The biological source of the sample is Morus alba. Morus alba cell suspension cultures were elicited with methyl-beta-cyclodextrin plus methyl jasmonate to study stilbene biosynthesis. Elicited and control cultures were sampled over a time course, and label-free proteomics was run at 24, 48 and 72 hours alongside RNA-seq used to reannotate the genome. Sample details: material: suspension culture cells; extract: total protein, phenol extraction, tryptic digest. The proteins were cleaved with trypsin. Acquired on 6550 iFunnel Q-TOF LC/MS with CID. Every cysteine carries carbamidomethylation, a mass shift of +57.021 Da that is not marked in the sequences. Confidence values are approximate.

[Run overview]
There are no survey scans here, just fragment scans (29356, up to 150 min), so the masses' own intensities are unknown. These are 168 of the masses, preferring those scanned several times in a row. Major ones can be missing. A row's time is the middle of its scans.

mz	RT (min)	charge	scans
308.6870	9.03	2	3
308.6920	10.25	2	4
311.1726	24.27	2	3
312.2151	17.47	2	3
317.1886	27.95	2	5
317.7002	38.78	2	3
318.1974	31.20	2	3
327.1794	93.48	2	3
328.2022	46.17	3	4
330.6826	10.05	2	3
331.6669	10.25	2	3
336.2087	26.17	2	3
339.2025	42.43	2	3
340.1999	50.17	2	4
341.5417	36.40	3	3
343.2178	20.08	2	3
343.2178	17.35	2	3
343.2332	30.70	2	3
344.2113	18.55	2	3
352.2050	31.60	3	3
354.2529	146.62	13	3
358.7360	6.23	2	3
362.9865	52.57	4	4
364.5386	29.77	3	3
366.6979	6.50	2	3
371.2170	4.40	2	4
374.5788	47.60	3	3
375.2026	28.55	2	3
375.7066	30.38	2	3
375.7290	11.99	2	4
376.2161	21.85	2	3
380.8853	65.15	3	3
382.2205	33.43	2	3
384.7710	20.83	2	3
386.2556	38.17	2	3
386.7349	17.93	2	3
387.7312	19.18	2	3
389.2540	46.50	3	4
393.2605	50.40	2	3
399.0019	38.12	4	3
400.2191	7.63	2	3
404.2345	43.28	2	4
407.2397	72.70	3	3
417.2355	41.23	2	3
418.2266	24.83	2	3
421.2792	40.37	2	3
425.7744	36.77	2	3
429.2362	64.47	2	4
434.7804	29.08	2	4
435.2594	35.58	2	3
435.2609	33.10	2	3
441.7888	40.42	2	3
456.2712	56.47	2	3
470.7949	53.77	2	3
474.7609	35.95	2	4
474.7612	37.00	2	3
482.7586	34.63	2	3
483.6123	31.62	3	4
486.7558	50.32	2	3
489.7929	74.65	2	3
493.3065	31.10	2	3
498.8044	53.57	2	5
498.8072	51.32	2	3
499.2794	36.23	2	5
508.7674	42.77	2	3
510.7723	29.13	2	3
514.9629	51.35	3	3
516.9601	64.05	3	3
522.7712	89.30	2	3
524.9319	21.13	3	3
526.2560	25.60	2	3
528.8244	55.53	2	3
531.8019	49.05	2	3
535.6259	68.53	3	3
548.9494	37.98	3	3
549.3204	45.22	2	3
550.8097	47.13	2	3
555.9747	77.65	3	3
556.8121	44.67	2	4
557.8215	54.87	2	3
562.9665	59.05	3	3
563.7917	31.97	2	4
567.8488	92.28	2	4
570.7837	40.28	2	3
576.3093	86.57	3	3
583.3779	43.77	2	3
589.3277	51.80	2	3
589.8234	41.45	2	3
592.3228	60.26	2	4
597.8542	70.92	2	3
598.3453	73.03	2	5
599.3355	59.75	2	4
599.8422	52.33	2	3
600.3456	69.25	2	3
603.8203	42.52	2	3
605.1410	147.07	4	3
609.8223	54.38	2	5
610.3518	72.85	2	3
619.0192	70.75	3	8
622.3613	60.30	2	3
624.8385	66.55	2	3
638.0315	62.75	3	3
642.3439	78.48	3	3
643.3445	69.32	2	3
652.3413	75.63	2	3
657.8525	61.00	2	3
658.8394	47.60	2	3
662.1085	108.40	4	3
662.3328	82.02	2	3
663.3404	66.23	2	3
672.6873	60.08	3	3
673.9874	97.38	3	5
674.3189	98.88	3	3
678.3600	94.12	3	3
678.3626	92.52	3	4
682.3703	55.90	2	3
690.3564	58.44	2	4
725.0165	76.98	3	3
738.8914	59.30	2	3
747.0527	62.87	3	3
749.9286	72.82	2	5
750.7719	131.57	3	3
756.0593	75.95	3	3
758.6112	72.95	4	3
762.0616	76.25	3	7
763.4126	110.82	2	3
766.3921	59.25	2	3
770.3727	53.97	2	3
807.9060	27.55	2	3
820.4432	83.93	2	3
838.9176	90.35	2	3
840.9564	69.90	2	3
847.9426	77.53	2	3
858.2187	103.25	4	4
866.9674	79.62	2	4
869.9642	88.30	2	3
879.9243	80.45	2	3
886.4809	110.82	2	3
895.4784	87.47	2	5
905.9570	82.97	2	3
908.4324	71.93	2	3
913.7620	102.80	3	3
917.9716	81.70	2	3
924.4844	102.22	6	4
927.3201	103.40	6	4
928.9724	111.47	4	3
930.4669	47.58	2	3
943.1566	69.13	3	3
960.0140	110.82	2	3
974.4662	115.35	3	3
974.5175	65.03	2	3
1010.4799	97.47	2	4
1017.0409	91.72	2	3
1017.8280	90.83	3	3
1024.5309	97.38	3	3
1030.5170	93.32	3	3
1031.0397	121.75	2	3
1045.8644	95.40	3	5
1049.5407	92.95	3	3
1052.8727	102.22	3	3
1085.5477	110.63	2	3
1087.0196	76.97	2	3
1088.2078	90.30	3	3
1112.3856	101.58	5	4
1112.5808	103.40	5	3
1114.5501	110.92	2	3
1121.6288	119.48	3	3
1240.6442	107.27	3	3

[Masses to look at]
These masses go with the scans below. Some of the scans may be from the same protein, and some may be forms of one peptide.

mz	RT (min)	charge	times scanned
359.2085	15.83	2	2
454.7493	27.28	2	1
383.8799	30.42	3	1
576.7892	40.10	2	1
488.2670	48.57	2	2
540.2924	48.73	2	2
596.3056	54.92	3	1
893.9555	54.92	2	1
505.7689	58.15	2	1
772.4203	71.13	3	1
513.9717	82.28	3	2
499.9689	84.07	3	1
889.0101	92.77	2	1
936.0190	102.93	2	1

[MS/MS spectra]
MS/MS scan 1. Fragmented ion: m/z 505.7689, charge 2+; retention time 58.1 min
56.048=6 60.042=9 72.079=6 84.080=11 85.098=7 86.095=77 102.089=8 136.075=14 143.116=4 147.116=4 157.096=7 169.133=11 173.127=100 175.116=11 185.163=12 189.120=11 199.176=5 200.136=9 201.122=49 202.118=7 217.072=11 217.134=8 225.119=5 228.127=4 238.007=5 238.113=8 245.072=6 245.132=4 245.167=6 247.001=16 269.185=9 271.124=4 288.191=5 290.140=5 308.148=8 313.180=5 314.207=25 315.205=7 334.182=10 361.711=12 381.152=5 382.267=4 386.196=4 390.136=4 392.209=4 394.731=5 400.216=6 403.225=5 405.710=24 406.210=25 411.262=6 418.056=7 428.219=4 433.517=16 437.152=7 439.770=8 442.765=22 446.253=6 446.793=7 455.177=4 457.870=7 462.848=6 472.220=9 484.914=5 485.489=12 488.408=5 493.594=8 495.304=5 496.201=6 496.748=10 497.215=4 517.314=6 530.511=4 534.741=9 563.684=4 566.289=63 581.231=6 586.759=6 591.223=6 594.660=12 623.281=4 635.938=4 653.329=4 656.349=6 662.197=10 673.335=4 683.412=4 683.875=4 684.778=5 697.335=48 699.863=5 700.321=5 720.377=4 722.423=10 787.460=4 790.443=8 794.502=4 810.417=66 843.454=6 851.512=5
Sequences that fit: {"SIIMYLDR": "high"}
Fragment matches:
  86.10 imm(L/I)
  136.08 imm(Y)
  173.13 a2
  175.12 y1
  201.12 b2
  217.13 int(IM-CO)
  245.13 int(IM)
  290.14 y2
  314.21 b3
  386.20 y3-NH3
  403.23 y3
  405.71 y6^2
  566.29 y4
  697.34 y5
  810.42 y6

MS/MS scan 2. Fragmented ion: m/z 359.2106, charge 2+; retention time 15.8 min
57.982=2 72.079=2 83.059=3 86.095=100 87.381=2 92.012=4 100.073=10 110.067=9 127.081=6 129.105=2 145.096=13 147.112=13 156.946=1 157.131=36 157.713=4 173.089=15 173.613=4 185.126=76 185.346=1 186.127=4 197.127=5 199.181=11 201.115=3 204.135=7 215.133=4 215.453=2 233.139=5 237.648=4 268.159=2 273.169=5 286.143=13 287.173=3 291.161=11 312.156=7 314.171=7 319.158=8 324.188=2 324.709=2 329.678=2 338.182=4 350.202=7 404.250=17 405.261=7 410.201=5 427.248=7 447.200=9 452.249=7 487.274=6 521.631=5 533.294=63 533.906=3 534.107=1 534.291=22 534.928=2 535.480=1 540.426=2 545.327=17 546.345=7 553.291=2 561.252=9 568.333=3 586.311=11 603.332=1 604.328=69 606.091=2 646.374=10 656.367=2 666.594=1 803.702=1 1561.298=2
Sequences that fit: {"LAEISGK": "very high"}
Fragment matches:
  86.10 imm(L/I)
  147.11 y1
  157.13 a2
  185.13 b2
  204.14 y2
  291.16 y3
  314.17 b3
  350.20 precursor-H2O^2
  404.25 y4
  427.25 b4
  533.29 y5
  553.29 b6-H2O
  586.31 y6-H2O
  604.33 y6

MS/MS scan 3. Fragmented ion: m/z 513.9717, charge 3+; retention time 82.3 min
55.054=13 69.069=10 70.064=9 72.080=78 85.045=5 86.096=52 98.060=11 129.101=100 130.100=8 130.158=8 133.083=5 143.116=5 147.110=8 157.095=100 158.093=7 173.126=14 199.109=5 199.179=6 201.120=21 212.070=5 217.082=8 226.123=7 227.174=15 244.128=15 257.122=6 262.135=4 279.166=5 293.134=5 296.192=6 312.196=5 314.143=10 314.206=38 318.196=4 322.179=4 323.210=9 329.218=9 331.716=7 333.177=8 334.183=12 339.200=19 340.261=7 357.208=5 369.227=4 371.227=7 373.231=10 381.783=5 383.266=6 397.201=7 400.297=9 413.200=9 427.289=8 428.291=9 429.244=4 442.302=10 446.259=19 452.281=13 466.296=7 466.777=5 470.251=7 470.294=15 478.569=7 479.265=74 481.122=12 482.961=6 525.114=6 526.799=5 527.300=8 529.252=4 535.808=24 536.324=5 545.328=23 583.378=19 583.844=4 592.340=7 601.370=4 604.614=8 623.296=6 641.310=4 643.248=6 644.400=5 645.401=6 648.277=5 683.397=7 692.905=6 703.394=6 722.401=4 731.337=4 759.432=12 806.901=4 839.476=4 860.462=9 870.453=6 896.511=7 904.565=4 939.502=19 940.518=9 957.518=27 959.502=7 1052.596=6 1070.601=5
Sequences that fit: {"GVSILLPTDVVIADK": "very high"}
Fragment matches:
  70.06 imm(P)
  72.08 imm(V)
  86.10 imm(L/I)
  129.10 a2
  147.11 y1
  157.10 b2
  199.11 int(PT)
  199.18 int(IL-CO)
  217.08 int(TD)
  226.12 b3-H2O
  227.17 int(IL)
  244.13 b3
  262.14 y2
  314.21 int(SIL)
  329.22 a4
  333.18 y3
  339.20 b4-H2O
  357.21 b4
  383.27 int(VVIA)
  413.20 int(PTDV)
  427.29 int(SILL)
  442.30 a5
  446.26 y4
  452.28 b5-H2O
  470.25 y9-H2O^2
  470.29 b5
  479.27 y9^2
  526.80 y10-H2O^2
  527.30 y10-NH3^2
  535.81 y10^2
  545.33 y5
  583.38 b6
  583.84 y11-NH3^2
  592.34 y11^2
  644.40 y6
  683.40 y13-H2O^2
  759.43 y7
  860.46 y8
  896.51 b9
  939.50 y9-H2O
  957.52 y9
  1052.60 y10-H2O
  1070.60 y10

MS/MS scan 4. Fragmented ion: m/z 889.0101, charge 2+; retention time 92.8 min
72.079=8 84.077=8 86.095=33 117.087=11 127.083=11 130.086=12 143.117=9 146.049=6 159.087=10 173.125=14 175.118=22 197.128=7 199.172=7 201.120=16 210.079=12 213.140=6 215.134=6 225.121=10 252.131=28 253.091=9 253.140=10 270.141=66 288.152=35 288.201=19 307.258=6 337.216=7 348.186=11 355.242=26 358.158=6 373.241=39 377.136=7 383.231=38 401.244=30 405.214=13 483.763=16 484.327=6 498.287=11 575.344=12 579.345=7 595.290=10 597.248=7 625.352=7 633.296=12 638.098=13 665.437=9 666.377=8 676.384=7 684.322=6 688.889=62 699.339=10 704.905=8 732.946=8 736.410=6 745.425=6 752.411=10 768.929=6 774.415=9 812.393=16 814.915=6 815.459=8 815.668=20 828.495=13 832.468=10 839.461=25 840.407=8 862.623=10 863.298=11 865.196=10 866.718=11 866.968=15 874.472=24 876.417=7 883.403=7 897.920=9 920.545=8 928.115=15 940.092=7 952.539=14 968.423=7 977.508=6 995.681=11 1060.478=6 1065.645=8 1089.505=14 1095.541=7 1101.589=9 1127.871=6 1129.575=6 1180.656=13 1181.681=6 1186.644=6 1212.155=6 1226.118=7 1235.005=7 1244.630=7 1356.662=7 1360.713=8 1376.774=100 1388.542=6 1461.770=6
Sequences that fit: {"ISSIPVDLIYTSSLIR": "very high"}
Fragment matches:
  72.08 imm(V)
  86.10 imm(L/I)
  173.13 a2
  175.12 y1
  197.13 int(PV)
  201.12 b2
  270.14 b3-H2O
  288.15 b3
  288.20 y2
  373.24 a4
  383.23 b4-H2O
  401.24 b4
  498.29 b5
  575.34 y5
  579.35 b6-H2O
  676.38 y6
  688.89 y12^2
  745.43 y13^2
  832.47 y15^2
  839.46 y7
  920.55 b9-H2O
  952.54 y8
  1065.65 y9
  1180.66 y10
  1376.77 y12

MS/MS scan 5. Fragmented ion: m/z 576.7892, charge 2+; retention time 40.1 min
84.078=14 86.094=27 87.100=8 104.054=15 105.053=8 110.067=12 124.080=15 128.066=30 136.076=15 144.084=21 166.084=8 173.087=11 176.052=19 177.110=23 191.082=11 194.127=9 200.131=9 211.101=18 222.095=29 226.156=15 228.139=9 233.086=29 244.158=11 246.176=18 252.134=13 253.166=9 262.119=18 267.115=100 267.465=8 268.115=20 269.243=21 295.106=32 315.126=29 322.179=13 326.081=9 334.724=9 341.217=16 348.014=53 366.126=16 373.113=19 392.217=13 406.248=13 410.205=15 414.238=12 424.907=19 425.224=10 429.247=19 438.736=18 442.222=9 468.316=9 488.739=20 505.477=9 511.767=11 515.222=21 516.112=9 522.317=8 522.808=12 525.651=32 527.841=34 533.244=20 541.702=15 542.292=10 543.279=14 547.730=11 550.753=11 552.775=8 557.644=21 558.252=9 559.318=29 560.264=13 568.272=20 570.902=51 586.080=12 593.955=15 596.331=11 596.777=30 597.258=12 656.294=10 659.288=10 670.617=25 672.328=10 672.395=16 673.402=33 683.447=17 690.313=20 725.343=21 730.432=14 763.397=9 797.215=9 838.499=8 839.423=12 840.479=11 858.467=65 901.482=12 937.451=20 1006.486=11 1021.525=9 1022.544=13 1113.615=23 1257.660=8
Sequences that fit: {"MYGELQGLNK": "very high"}
Fragment matches:
  86.09 imm(L/I)
  104.05 imm(M)
  136.08 imm(Y)
  267.12 a2
  295.11 b2
  392.22 y7-H2O^2
  414.24 y4-NH3
  542.29 y5-NH3
  559.32 y5
  568.27 precursor-NH3^2
  672.40 y6
  858.47 y8
  1006.49 b9
  1021.53 y9

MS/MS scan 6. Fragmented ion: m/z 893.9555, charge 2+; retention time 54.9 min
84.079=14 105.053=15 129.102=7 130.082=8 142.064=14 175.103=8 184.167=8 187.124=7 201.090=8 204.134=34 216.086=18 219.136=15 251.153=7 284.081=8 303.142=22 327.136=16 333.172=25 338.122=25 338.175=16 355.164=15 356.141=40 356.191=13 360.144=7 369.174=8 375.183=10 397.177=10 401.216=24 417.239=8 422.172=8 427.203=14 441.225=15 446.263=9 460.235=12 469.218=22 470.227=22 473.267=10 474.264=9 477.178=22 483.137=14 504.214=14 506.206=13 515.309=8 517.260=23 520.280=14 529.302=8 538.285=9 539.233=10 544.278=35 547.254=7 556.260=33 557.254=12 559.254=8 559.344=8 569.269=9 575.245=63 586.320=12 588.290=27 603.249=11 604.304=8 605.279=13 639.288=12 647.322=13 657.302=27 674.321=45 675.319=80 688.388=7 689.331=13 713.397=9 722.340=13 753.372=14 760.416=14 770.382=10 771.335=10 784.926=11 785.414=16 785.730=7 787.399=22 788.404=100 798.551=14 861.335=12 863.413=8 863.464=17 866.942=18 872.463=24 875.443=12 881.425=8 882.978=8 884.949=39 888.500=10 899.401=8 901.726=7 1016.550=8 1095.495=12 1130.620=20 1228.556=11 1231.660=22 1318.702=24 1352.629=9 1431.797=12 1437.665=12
Sequences that fit: {"MSHISTGGGASLELLEGK": "very high"}
Fragment matches:
  129.10 y1-H2O
  204.13 y2
  333.17 y3
  338.12 b3-H2O
  356.14 b3
  441.23 a4
  446.26 y4
  469.22 b4
  556.26 b5
  559.34 y5
  639.29 b6-H2O
  657.30 b6
  688.39 y6
  771.34 b8
  784.93 y16^2
  884.95 precursor-H2O^2
  888.50 y8
  899.40 b10
  1016.55 y10
  1130.62 y12
  1228.56 b13
  1231.66 y13
  1318.70 y14
  1431.80 y15

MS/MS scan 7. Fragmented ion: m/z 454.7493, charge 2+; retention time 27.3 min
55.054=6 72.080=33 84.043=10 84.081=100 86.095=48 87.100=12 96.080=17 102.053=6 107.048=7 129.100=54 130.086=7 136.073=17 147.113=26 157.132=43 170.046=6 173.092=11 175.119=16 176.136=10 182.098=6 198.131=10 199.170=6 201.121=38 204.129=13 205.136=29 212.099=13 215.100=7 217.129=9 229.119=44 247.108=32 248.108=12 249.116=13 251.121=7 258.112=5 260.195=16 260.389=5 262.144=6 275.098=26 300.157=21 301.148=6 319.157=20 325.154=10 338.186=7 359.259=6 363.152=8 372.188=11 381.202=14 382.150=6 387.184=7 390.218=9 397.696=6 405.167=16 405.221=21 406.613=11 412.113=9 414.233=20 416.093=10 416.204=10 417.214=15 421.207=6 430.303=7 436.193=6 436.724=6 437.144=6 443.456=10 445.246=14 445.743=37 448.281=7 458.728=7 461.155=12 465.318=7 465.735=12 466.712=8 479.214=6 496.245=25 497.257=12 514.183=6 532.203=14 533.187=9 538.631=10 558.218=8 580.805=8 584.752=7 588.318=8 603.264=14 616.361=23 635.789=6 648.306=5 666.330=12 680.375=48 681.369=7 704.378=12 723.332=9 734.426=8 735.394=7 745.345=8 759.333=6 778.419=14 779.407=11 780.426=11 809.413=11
Sequences that fit: {"VEALSAYR": "high"}
Fragment matches:
  72.08 imm(V)
  86.10 imm(L/I)
  175.12 y1
  201.12 a2
  229.12 b2
  300.16 b3
  338.19 y2
  445.74 precursor-H2O^2
  496.25 y4
  680.38 y6
  809.41 y7

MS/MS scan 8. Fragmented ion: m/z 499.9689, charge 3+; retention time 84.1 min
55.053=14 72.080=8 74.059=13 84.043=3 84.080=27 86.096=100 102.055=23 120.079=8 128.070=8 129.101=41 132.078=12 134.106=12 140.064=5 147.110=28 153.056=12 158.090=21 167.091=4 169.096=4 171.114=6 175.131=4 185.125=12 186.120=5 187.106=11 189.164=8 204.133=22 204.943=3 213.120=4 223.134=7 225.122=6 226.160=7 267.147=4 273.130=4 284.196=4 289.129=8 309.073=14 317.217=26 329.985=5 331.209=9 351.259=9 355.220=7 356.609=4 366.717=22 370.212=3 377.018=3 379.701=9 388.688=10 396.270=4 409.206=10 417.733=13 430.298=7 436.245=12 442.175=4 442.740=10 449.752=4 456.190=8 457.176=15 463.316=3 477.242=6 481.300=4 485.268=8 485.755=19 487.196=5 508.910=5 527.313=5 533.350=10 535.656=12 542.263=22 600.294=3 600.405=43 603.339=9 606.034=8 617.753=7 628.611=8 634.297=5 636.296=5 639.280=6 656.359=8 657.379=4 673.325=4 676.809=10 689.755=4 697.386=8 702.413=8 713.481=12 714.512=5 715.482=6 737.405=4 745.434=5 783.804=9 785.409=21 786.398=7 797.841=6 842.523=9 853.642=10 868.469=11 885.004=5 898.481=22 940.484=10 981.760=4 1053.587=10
Sequences that fit: {"KLGIDEELVALLGK": "very high"}
Fragment matches:
  72.08 imm(V)
  74.06 y1^2
  84.04 imm(E-H2O)
  84.08 imm(K-NH3)
  86.10 imm(L/I)
  102.06 imm(E)
  129.10 y1-H2O
  147.11 y1
  186.12 y2-H2O
  187.11 y2-NH3
  204.13 y2
  284.20 int(LGI)
  317.22 y3
  430.30 y4
  449.75 b8^2
  487.20 int(IDEE)
  527.31 b5
  600.41 y6
  656.36 b6
  713.48 y7
  785.41 b7
  842.52 y8
  898.48 b8

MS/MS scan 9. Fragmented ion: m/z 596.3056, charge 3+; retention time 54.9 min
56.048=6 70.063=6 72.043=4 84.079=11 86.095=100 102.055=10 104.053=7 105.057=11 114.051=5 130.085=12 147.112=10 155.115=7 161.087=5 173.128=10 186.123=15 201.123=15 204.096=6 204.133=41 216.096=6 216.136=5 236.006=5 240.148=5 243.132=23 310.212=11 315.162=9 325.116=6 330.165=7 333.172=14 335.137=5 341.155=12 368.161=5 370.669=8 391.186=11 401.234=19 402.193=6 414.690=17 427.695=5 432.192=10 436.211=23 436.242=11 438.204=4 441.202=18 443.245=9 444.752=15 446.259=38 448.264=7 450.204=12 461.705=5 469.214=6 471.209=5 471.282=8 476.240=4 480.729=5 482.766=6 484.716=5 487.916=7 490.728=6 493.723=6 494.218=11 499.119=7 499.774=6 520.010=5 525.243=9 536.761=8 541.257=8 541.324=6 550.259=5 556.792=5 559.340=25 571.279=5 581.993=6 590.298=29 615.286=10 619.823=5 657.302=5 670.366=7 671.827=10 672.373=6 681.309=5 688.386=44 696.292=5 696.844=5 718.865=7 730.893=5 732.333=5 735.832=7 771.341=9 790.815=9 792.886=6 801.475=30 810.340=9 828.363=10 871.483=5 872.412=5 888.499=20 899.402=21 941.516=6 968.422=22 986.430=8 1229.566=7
The same neutral mass as scan 6, at another charge and at about the same time. Shared peaks include scan 6's b8, b10, y2, y3, y4, y5, y6 and y8.
Sequences that fit: {"MSHISTGGGASLELLEGK": "very high"}
Fragment matches:
  84.08 imm(K-NH3)
  86.10 imm(L/I)
  102.06 imm(E)
  104.05 imm(M)
  130.09 y1-NH3
  147.11 y1
  173.13 int(IS-CO)
  186.12 y2-H2O
  201.12 int(IS)
  204.13 y2
  216.10 int(TGG)
  243.13 int(LE)
  315.16 y3-H2O
  330.17 int(SLE)
  333.17 y3
  401.23 y7^2
  414.69 b9^2
  436.24 y8-NH3^2
  441.20 b10-H2O^2
  443.25 int(SLEL)
  444.75 y8^2
  446.26 y4
  450.20 b10^2
  469.21 b4
  484.72 b11-H2O^2
  493.72 b11^2
  499.77 y10-H2O^2
  541.26 b12-H2O^2
  541.32 y5-H2O
  550.26 b12^2
  556.79 y12-H2O^2
  559.34 y5
  590.30 precursor-H2O^3
  657.30 b6
  670.37 y6-H2O
  688.39 y6
  718.87 b15-H2O^2
  771.34 b8
  801.48 y7
  810.34 b9-H2O
  828.36 b9
  871.48 y8-NH3
  888.50 y8
  899.40 b10
  941.52 y9-H2O
  968.42 b11-H2O
  986.43 b11

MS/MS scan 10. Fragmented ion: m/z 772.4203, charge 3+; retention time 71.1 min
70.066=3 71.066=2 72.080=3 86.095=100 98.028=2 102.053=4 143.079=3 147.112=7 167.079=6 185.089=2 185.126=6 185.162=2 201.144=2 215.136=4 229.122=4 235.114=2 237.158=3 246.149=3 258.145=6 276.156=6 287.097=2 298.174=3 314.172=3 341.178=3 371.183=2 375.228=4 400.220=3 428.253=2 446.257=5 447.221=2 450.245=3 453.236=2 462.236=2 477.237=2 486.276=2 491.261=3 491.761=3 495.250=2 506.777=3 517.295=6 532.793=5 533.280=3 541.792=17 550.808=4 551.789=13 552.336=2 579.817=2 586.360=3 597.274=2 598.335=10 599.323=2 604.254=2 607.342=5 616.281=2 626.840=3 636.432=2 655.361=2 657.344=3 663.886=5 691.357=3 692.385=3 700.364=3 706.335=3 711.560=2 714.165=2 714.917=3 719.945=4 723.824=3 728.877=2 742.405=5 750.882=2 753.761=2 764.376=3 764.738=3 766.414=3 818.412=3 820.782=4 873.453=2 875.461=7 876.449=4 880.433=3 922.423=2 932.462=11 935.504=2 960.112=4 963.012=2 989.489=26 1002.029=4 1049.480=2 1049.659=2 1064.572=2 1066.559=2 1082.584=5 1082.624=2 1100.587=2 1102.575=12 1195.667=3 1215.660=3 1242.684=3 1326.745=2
Against scan 2, the neutral mass is about 1597.83 Da heavier. Recurring here: scan 2's b2, b3 and y1.
Sequences that fit: {"LAEISGK(carb)GVTTIIGGGDSVAAVEK": "high"}
Fragment matches:
  72.08 imm(V)
  86.10 imm(L/I)
  147.11 y1
  185.13 b2
  258.15 y2-H2O
  276.16 y2
  287.10 int(GGGD)
  314.17 b3
  375.23 y3
  400.22 b8^2
  428.25 y4-H2O
  446.26 y4
  491.76 b10-NH3^2
  495.25 y11^2
  517.30 y5
  541.79 b11-H2O^2
  550.81 b11^2
  551.79 y12^2
  598.34 b12-H2O^2
  599.32 y13-H2O^2
  607.34 b12^2
  655.36 b13-NH3^2
  663.89 b13^2
  692.39 b14^2
  700.36 y15-H2O^2
  742.41 b7
  766.41 precursor-H2O^3
  818.41 y8
  875.46 y9
  932.46 y10
  935.50 b20^2
  989.49 y11
  1082.58 b11-H2O
  1100.59 b11
  1102.58 y12
  1195.67 b12-H2O
  1215.66 y13
  1326.75 b13

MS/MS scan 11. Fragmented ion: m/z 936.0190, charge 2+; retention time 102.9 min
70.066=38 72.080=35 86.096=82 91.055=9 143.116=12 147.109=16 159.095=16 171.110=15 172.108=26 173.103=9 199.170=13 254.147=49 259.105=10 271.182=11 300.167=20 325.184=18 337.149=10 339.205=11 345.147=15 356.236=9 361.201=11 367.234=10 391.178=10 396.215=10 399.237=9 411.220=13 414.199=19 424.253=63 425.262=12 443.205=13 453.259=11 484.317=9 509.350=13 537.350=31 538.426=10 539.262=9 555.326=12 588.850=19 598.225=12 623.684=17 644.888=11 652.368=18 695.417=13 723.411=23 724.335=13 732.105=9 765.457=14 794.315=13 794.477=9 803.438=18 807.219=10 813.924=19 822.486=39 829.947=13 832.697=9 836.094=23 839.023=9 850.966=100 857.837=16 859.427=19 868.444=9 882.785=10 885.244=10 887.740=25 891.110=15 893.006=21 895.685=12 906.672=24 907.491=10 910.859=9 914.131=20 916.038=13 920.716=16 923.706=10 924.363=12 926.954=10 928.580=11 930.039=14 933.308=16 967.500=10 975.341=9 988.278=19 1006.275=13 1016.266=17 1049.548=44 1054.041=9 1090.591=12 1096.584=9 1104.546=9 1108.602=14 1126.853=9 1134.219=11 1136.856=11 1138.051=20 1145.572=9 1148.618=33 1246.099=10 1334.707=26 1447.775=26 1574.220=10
Sequences that fit: {"GLPGVLWVLPDSYIDVK": "high"}
Fragment matches:
  70.07 imm(P)
  72.08 imm(V)
  86.10 imm(L/I)
  143.12 a2
  171.11 b2
  254.15 int(PGV)
  325.18 b4
  367.23 int(LPGV)
  399.24 int(VLW)
  424.25 b5
  537.35 b6
  695.42 a7
  723.41 b7
  822.49 b8
  850.97 y15^2
  907.49 y16^2
  1049.55 y9
  1148.62 y10
  1334.71 y11
  1447.78 y12

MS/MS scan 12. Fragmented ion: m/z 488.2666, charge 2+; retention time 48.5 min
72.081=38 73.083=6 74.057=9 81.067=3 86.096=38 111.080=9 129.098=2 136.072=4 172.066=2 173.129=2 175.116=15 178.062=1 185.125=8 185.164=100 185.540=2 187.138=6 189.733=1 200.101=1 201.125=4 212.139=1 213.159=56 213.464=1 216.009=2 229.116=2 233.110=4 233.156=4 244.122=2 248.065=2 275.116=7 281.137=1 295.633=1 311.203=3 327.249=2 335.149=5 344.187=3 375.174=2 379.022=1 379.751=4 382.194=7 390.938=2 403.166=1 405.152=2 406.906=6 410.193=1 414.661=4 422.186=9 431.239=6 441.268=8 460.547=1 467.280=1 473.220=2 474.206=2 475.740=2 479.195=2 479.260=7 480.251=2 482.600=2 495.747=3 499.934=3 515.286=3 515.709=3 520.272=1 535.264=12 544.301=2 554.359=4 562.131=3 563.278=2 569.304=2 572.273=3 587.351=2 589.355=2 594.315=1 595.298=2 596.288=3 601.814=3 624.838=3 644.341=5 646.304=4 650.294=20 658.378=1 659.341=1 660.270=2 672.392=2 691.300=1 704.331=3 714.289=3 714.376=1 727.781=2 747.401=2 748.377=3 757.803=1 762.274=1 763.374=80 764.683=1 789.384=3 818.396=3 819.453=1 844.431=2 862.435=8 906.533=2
Sequences that fit: {"LVLDLSCR": "very high"}
Fragment matches:
  72.08 imm(V)
  73.08 imm(V)+i
  86.10 imm(L/I)
  173.13 int(LS-CO)
  175.12 y1
  185.16 a2
  201.13 int(LS)
  213.16 b2
  229.12 int(LD)
  335.15 y2
  382.19 y6^2
  405.15 y3-NH3
  422.19 y3
  441.27 b4
  479.26 precursor-H2O^2
  535.26 y4
  554.36 b5
  650.29 y5
  763.37 y6
  844.43 y7-H2O
  862.44 y7

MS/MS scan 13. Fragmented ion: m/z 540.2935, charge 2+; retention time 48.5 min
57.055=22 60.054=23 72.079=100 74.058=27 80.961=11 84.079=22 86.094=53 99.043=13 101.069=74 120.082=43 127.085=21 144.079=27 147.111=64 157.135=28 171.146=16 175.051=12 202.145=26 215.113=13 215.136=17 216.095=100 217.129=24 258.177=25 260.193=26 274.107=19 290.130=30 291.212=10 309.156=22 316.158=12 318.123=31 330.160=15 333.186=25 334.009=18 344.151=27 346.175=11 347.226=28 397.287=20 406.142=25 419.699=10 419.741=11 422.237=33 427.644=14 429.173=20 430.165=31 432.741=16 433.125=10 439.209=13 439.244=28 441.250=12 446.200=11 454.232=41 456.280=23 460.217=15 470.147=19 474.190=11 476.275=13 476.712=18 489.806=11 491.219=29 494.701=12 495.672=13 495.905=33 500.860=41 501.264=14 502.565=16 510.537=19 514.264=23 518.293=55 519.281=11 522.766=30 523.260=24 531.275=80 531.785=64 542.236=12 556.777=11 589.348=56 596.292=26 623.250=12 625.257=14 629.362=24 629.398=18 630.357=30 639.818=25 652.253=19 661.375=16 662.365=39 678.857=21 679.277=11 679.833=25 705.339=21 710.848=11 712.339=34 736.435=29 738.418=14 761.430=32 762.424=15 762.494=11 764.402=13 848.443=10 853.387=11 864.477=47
Sequences that fit: {"TNQFLESLK": "very high"}
Fragment matches:
  74.06 a1
  84.08 imm(K-NH3)
  86.09 imm(L/I)
  101.07 imm(Q)
  120.08 imm(F)
  147.11 y1
  216.10 b2
  260.19 y2
  316.16 a3
  330.16 int(LES)
  344.15 b3
  347.23 y3
  432.74 y7^2
  474.19 b4-NH3
  476.28 y4
  491.22 b4
  531.28 precursor-H2O^2
  589.35 y5
  864.48 y7

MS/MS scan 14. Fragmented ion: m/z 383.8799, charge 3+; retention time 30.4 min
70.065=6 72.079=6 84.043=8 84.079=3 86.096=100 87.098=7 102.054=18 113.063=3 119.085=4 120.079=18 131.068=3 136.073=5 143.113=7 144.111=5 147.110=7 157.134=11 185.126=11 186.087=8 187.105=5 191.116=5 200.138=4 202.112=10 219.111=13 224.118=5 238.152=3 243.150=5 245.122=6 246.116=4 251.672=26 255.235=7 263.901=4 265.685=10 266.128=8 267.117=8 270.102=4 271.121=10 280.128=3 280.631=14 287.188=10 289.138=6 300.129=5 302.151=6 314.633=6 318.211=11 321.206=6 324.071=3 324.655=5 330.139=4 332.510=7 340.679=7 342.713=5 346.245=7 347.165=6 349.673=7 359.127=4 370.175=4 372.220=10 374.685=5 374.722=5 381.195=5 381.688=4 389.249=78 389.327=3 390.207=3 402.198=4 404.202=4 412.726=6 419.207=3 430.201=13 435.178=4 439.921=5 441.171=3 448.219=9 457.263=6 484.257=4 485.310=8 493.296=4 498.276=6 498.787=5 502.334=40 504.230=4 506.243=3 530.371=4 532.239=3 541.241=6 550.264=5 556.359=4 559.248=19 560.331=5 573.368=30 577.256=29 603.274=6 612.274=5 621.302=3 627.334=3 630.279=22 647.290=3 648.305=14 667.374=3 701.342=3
Sequences that fit: {"FAAGTEAIAKK(carb)": "moderate", "FAAGTEAIAK(carb)K": "very low"}
Positional isomers that this scan does not fully resolve.
Fragment matches for the first candidate:
  84.04 imm(E-H2O)
  86.10 imm(L/I)
  87.10 imm(L/I)+i
  102.05 imm(E)
  120.08 imm(F)
  157.13 int(AI-CO)
  185.13 int(AI)
  191.12 a2
  200.14 int(AK)
  219.11 b2
  251.67 y4^2
  287.19 y5^2
  318.21 y2
  347.17 b4
  372.22 y3-NH3
  389.25 y3
  430.20 b5-H2O
  448.22 b5
  457.26 y9-H2O^2
  485.31 y4-NH3
  502.33 y4
  559.25 b6-H2O
  573.37 y5
  577.26 b6
  630.28 b7-H2O
  648.31 b7

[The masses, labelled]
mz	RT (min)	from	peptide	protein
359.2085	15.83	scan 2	LAEISGK	Phosphoglycerate kinase (W9QWX1)
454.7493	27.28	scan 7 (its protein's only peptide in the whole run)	VEALSAYR	Complex 1 LYR protein domain-containing protein (W9S1Y8) (rests on one peptide)
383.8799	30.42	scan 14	FAAGTEAIAKK(carb) (site uncertain)	Phosphoglycerate kinase (W9QWX1)
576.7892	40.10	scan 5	MYGELQGLNK	phosphoglycerate mutase (2,3-diphosphoglycerate-dependent) (W9QVZ8)
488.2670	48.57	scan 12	LVLDLSCR	1-(5-phosphoribosyl)-5-[(5-phosphoribosylamino)methylideneamino] imidazole-4-carboxamide isomerase HISN3, chloroplastic (W9RG35)
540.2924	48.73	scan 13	TNQFLESLK	Coatomer subunit delta (W9SBM6)
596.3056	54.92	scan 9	MSHISTGGGASLELLEGK	Phosphoglycerate kinase (W9QWX1)
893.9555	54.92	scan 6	MSHISTGGGASLELLEGK	Phosphoglycerate kinase (W9QWX1)
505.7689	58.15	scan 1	SIIMYLDR	phosphoglycerate mutase (2,3-diphosphoglycerate-dependent) (W9QVZ8)
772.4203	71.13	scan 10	LAEISGK(carb)GVTTIIGGGDSVAAVEK	Phosphoglycerate kinase (W9QWX1)
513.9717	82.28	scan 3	GVSILLPTDVVIADK	Phosphoglycerate kinase (W9QWX1)
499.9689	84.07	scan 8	KLGIDEELVALLGK	1-(5-phosphoribosyl)-5-[(5-phosphoribosylamino)methylideneamino] imidazole-4-carboxamide isomerase HISN3, chloroplastic (W9RG35)
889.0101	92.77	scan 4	ISSIPVDLIYTSSLIR	phosphoglycerate mutase (2,3-diphosphoglycerate-dependent) (W9QVZ8)
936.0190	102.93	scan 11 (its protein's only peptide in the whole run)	GLPGVLWVLPDSYIDVK	MORF/ORRM1/DAG-like MORF domain-containing protein (W9RCG2) (rests on one peptide)

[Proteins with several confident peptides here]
- Scans 1, 4 and 5: 3 peptides of phosphoglycerate mutase (2,3-diphosphoglycerate-dependent) (L484_016595, W9QVZ8, Morus notabilis). These scans cover residues 131-146, 202-211 and 276-283 of its 410 residues.
- Scans 2, 3, 6, 9, 10 and 14: 5 peptides of Phosphoglycerate kinase (L484_003013, W9QWX1, Morus notabilis). These scans cover residues 262-276, 332-366 and 373-390 of its 401 residues.
- Scans 8 and 12: 2 peptides of 1-(5-phosphoribosyl)-5-[(5-phosphoribosylamino)methylideneamino] imidazole-4-carboxamide isomerase HISN3, chloroplastic (L484_015384, W9RG35, Morus notabilis). These scans cover residues 187-194 and 241-254 of its 315 residues.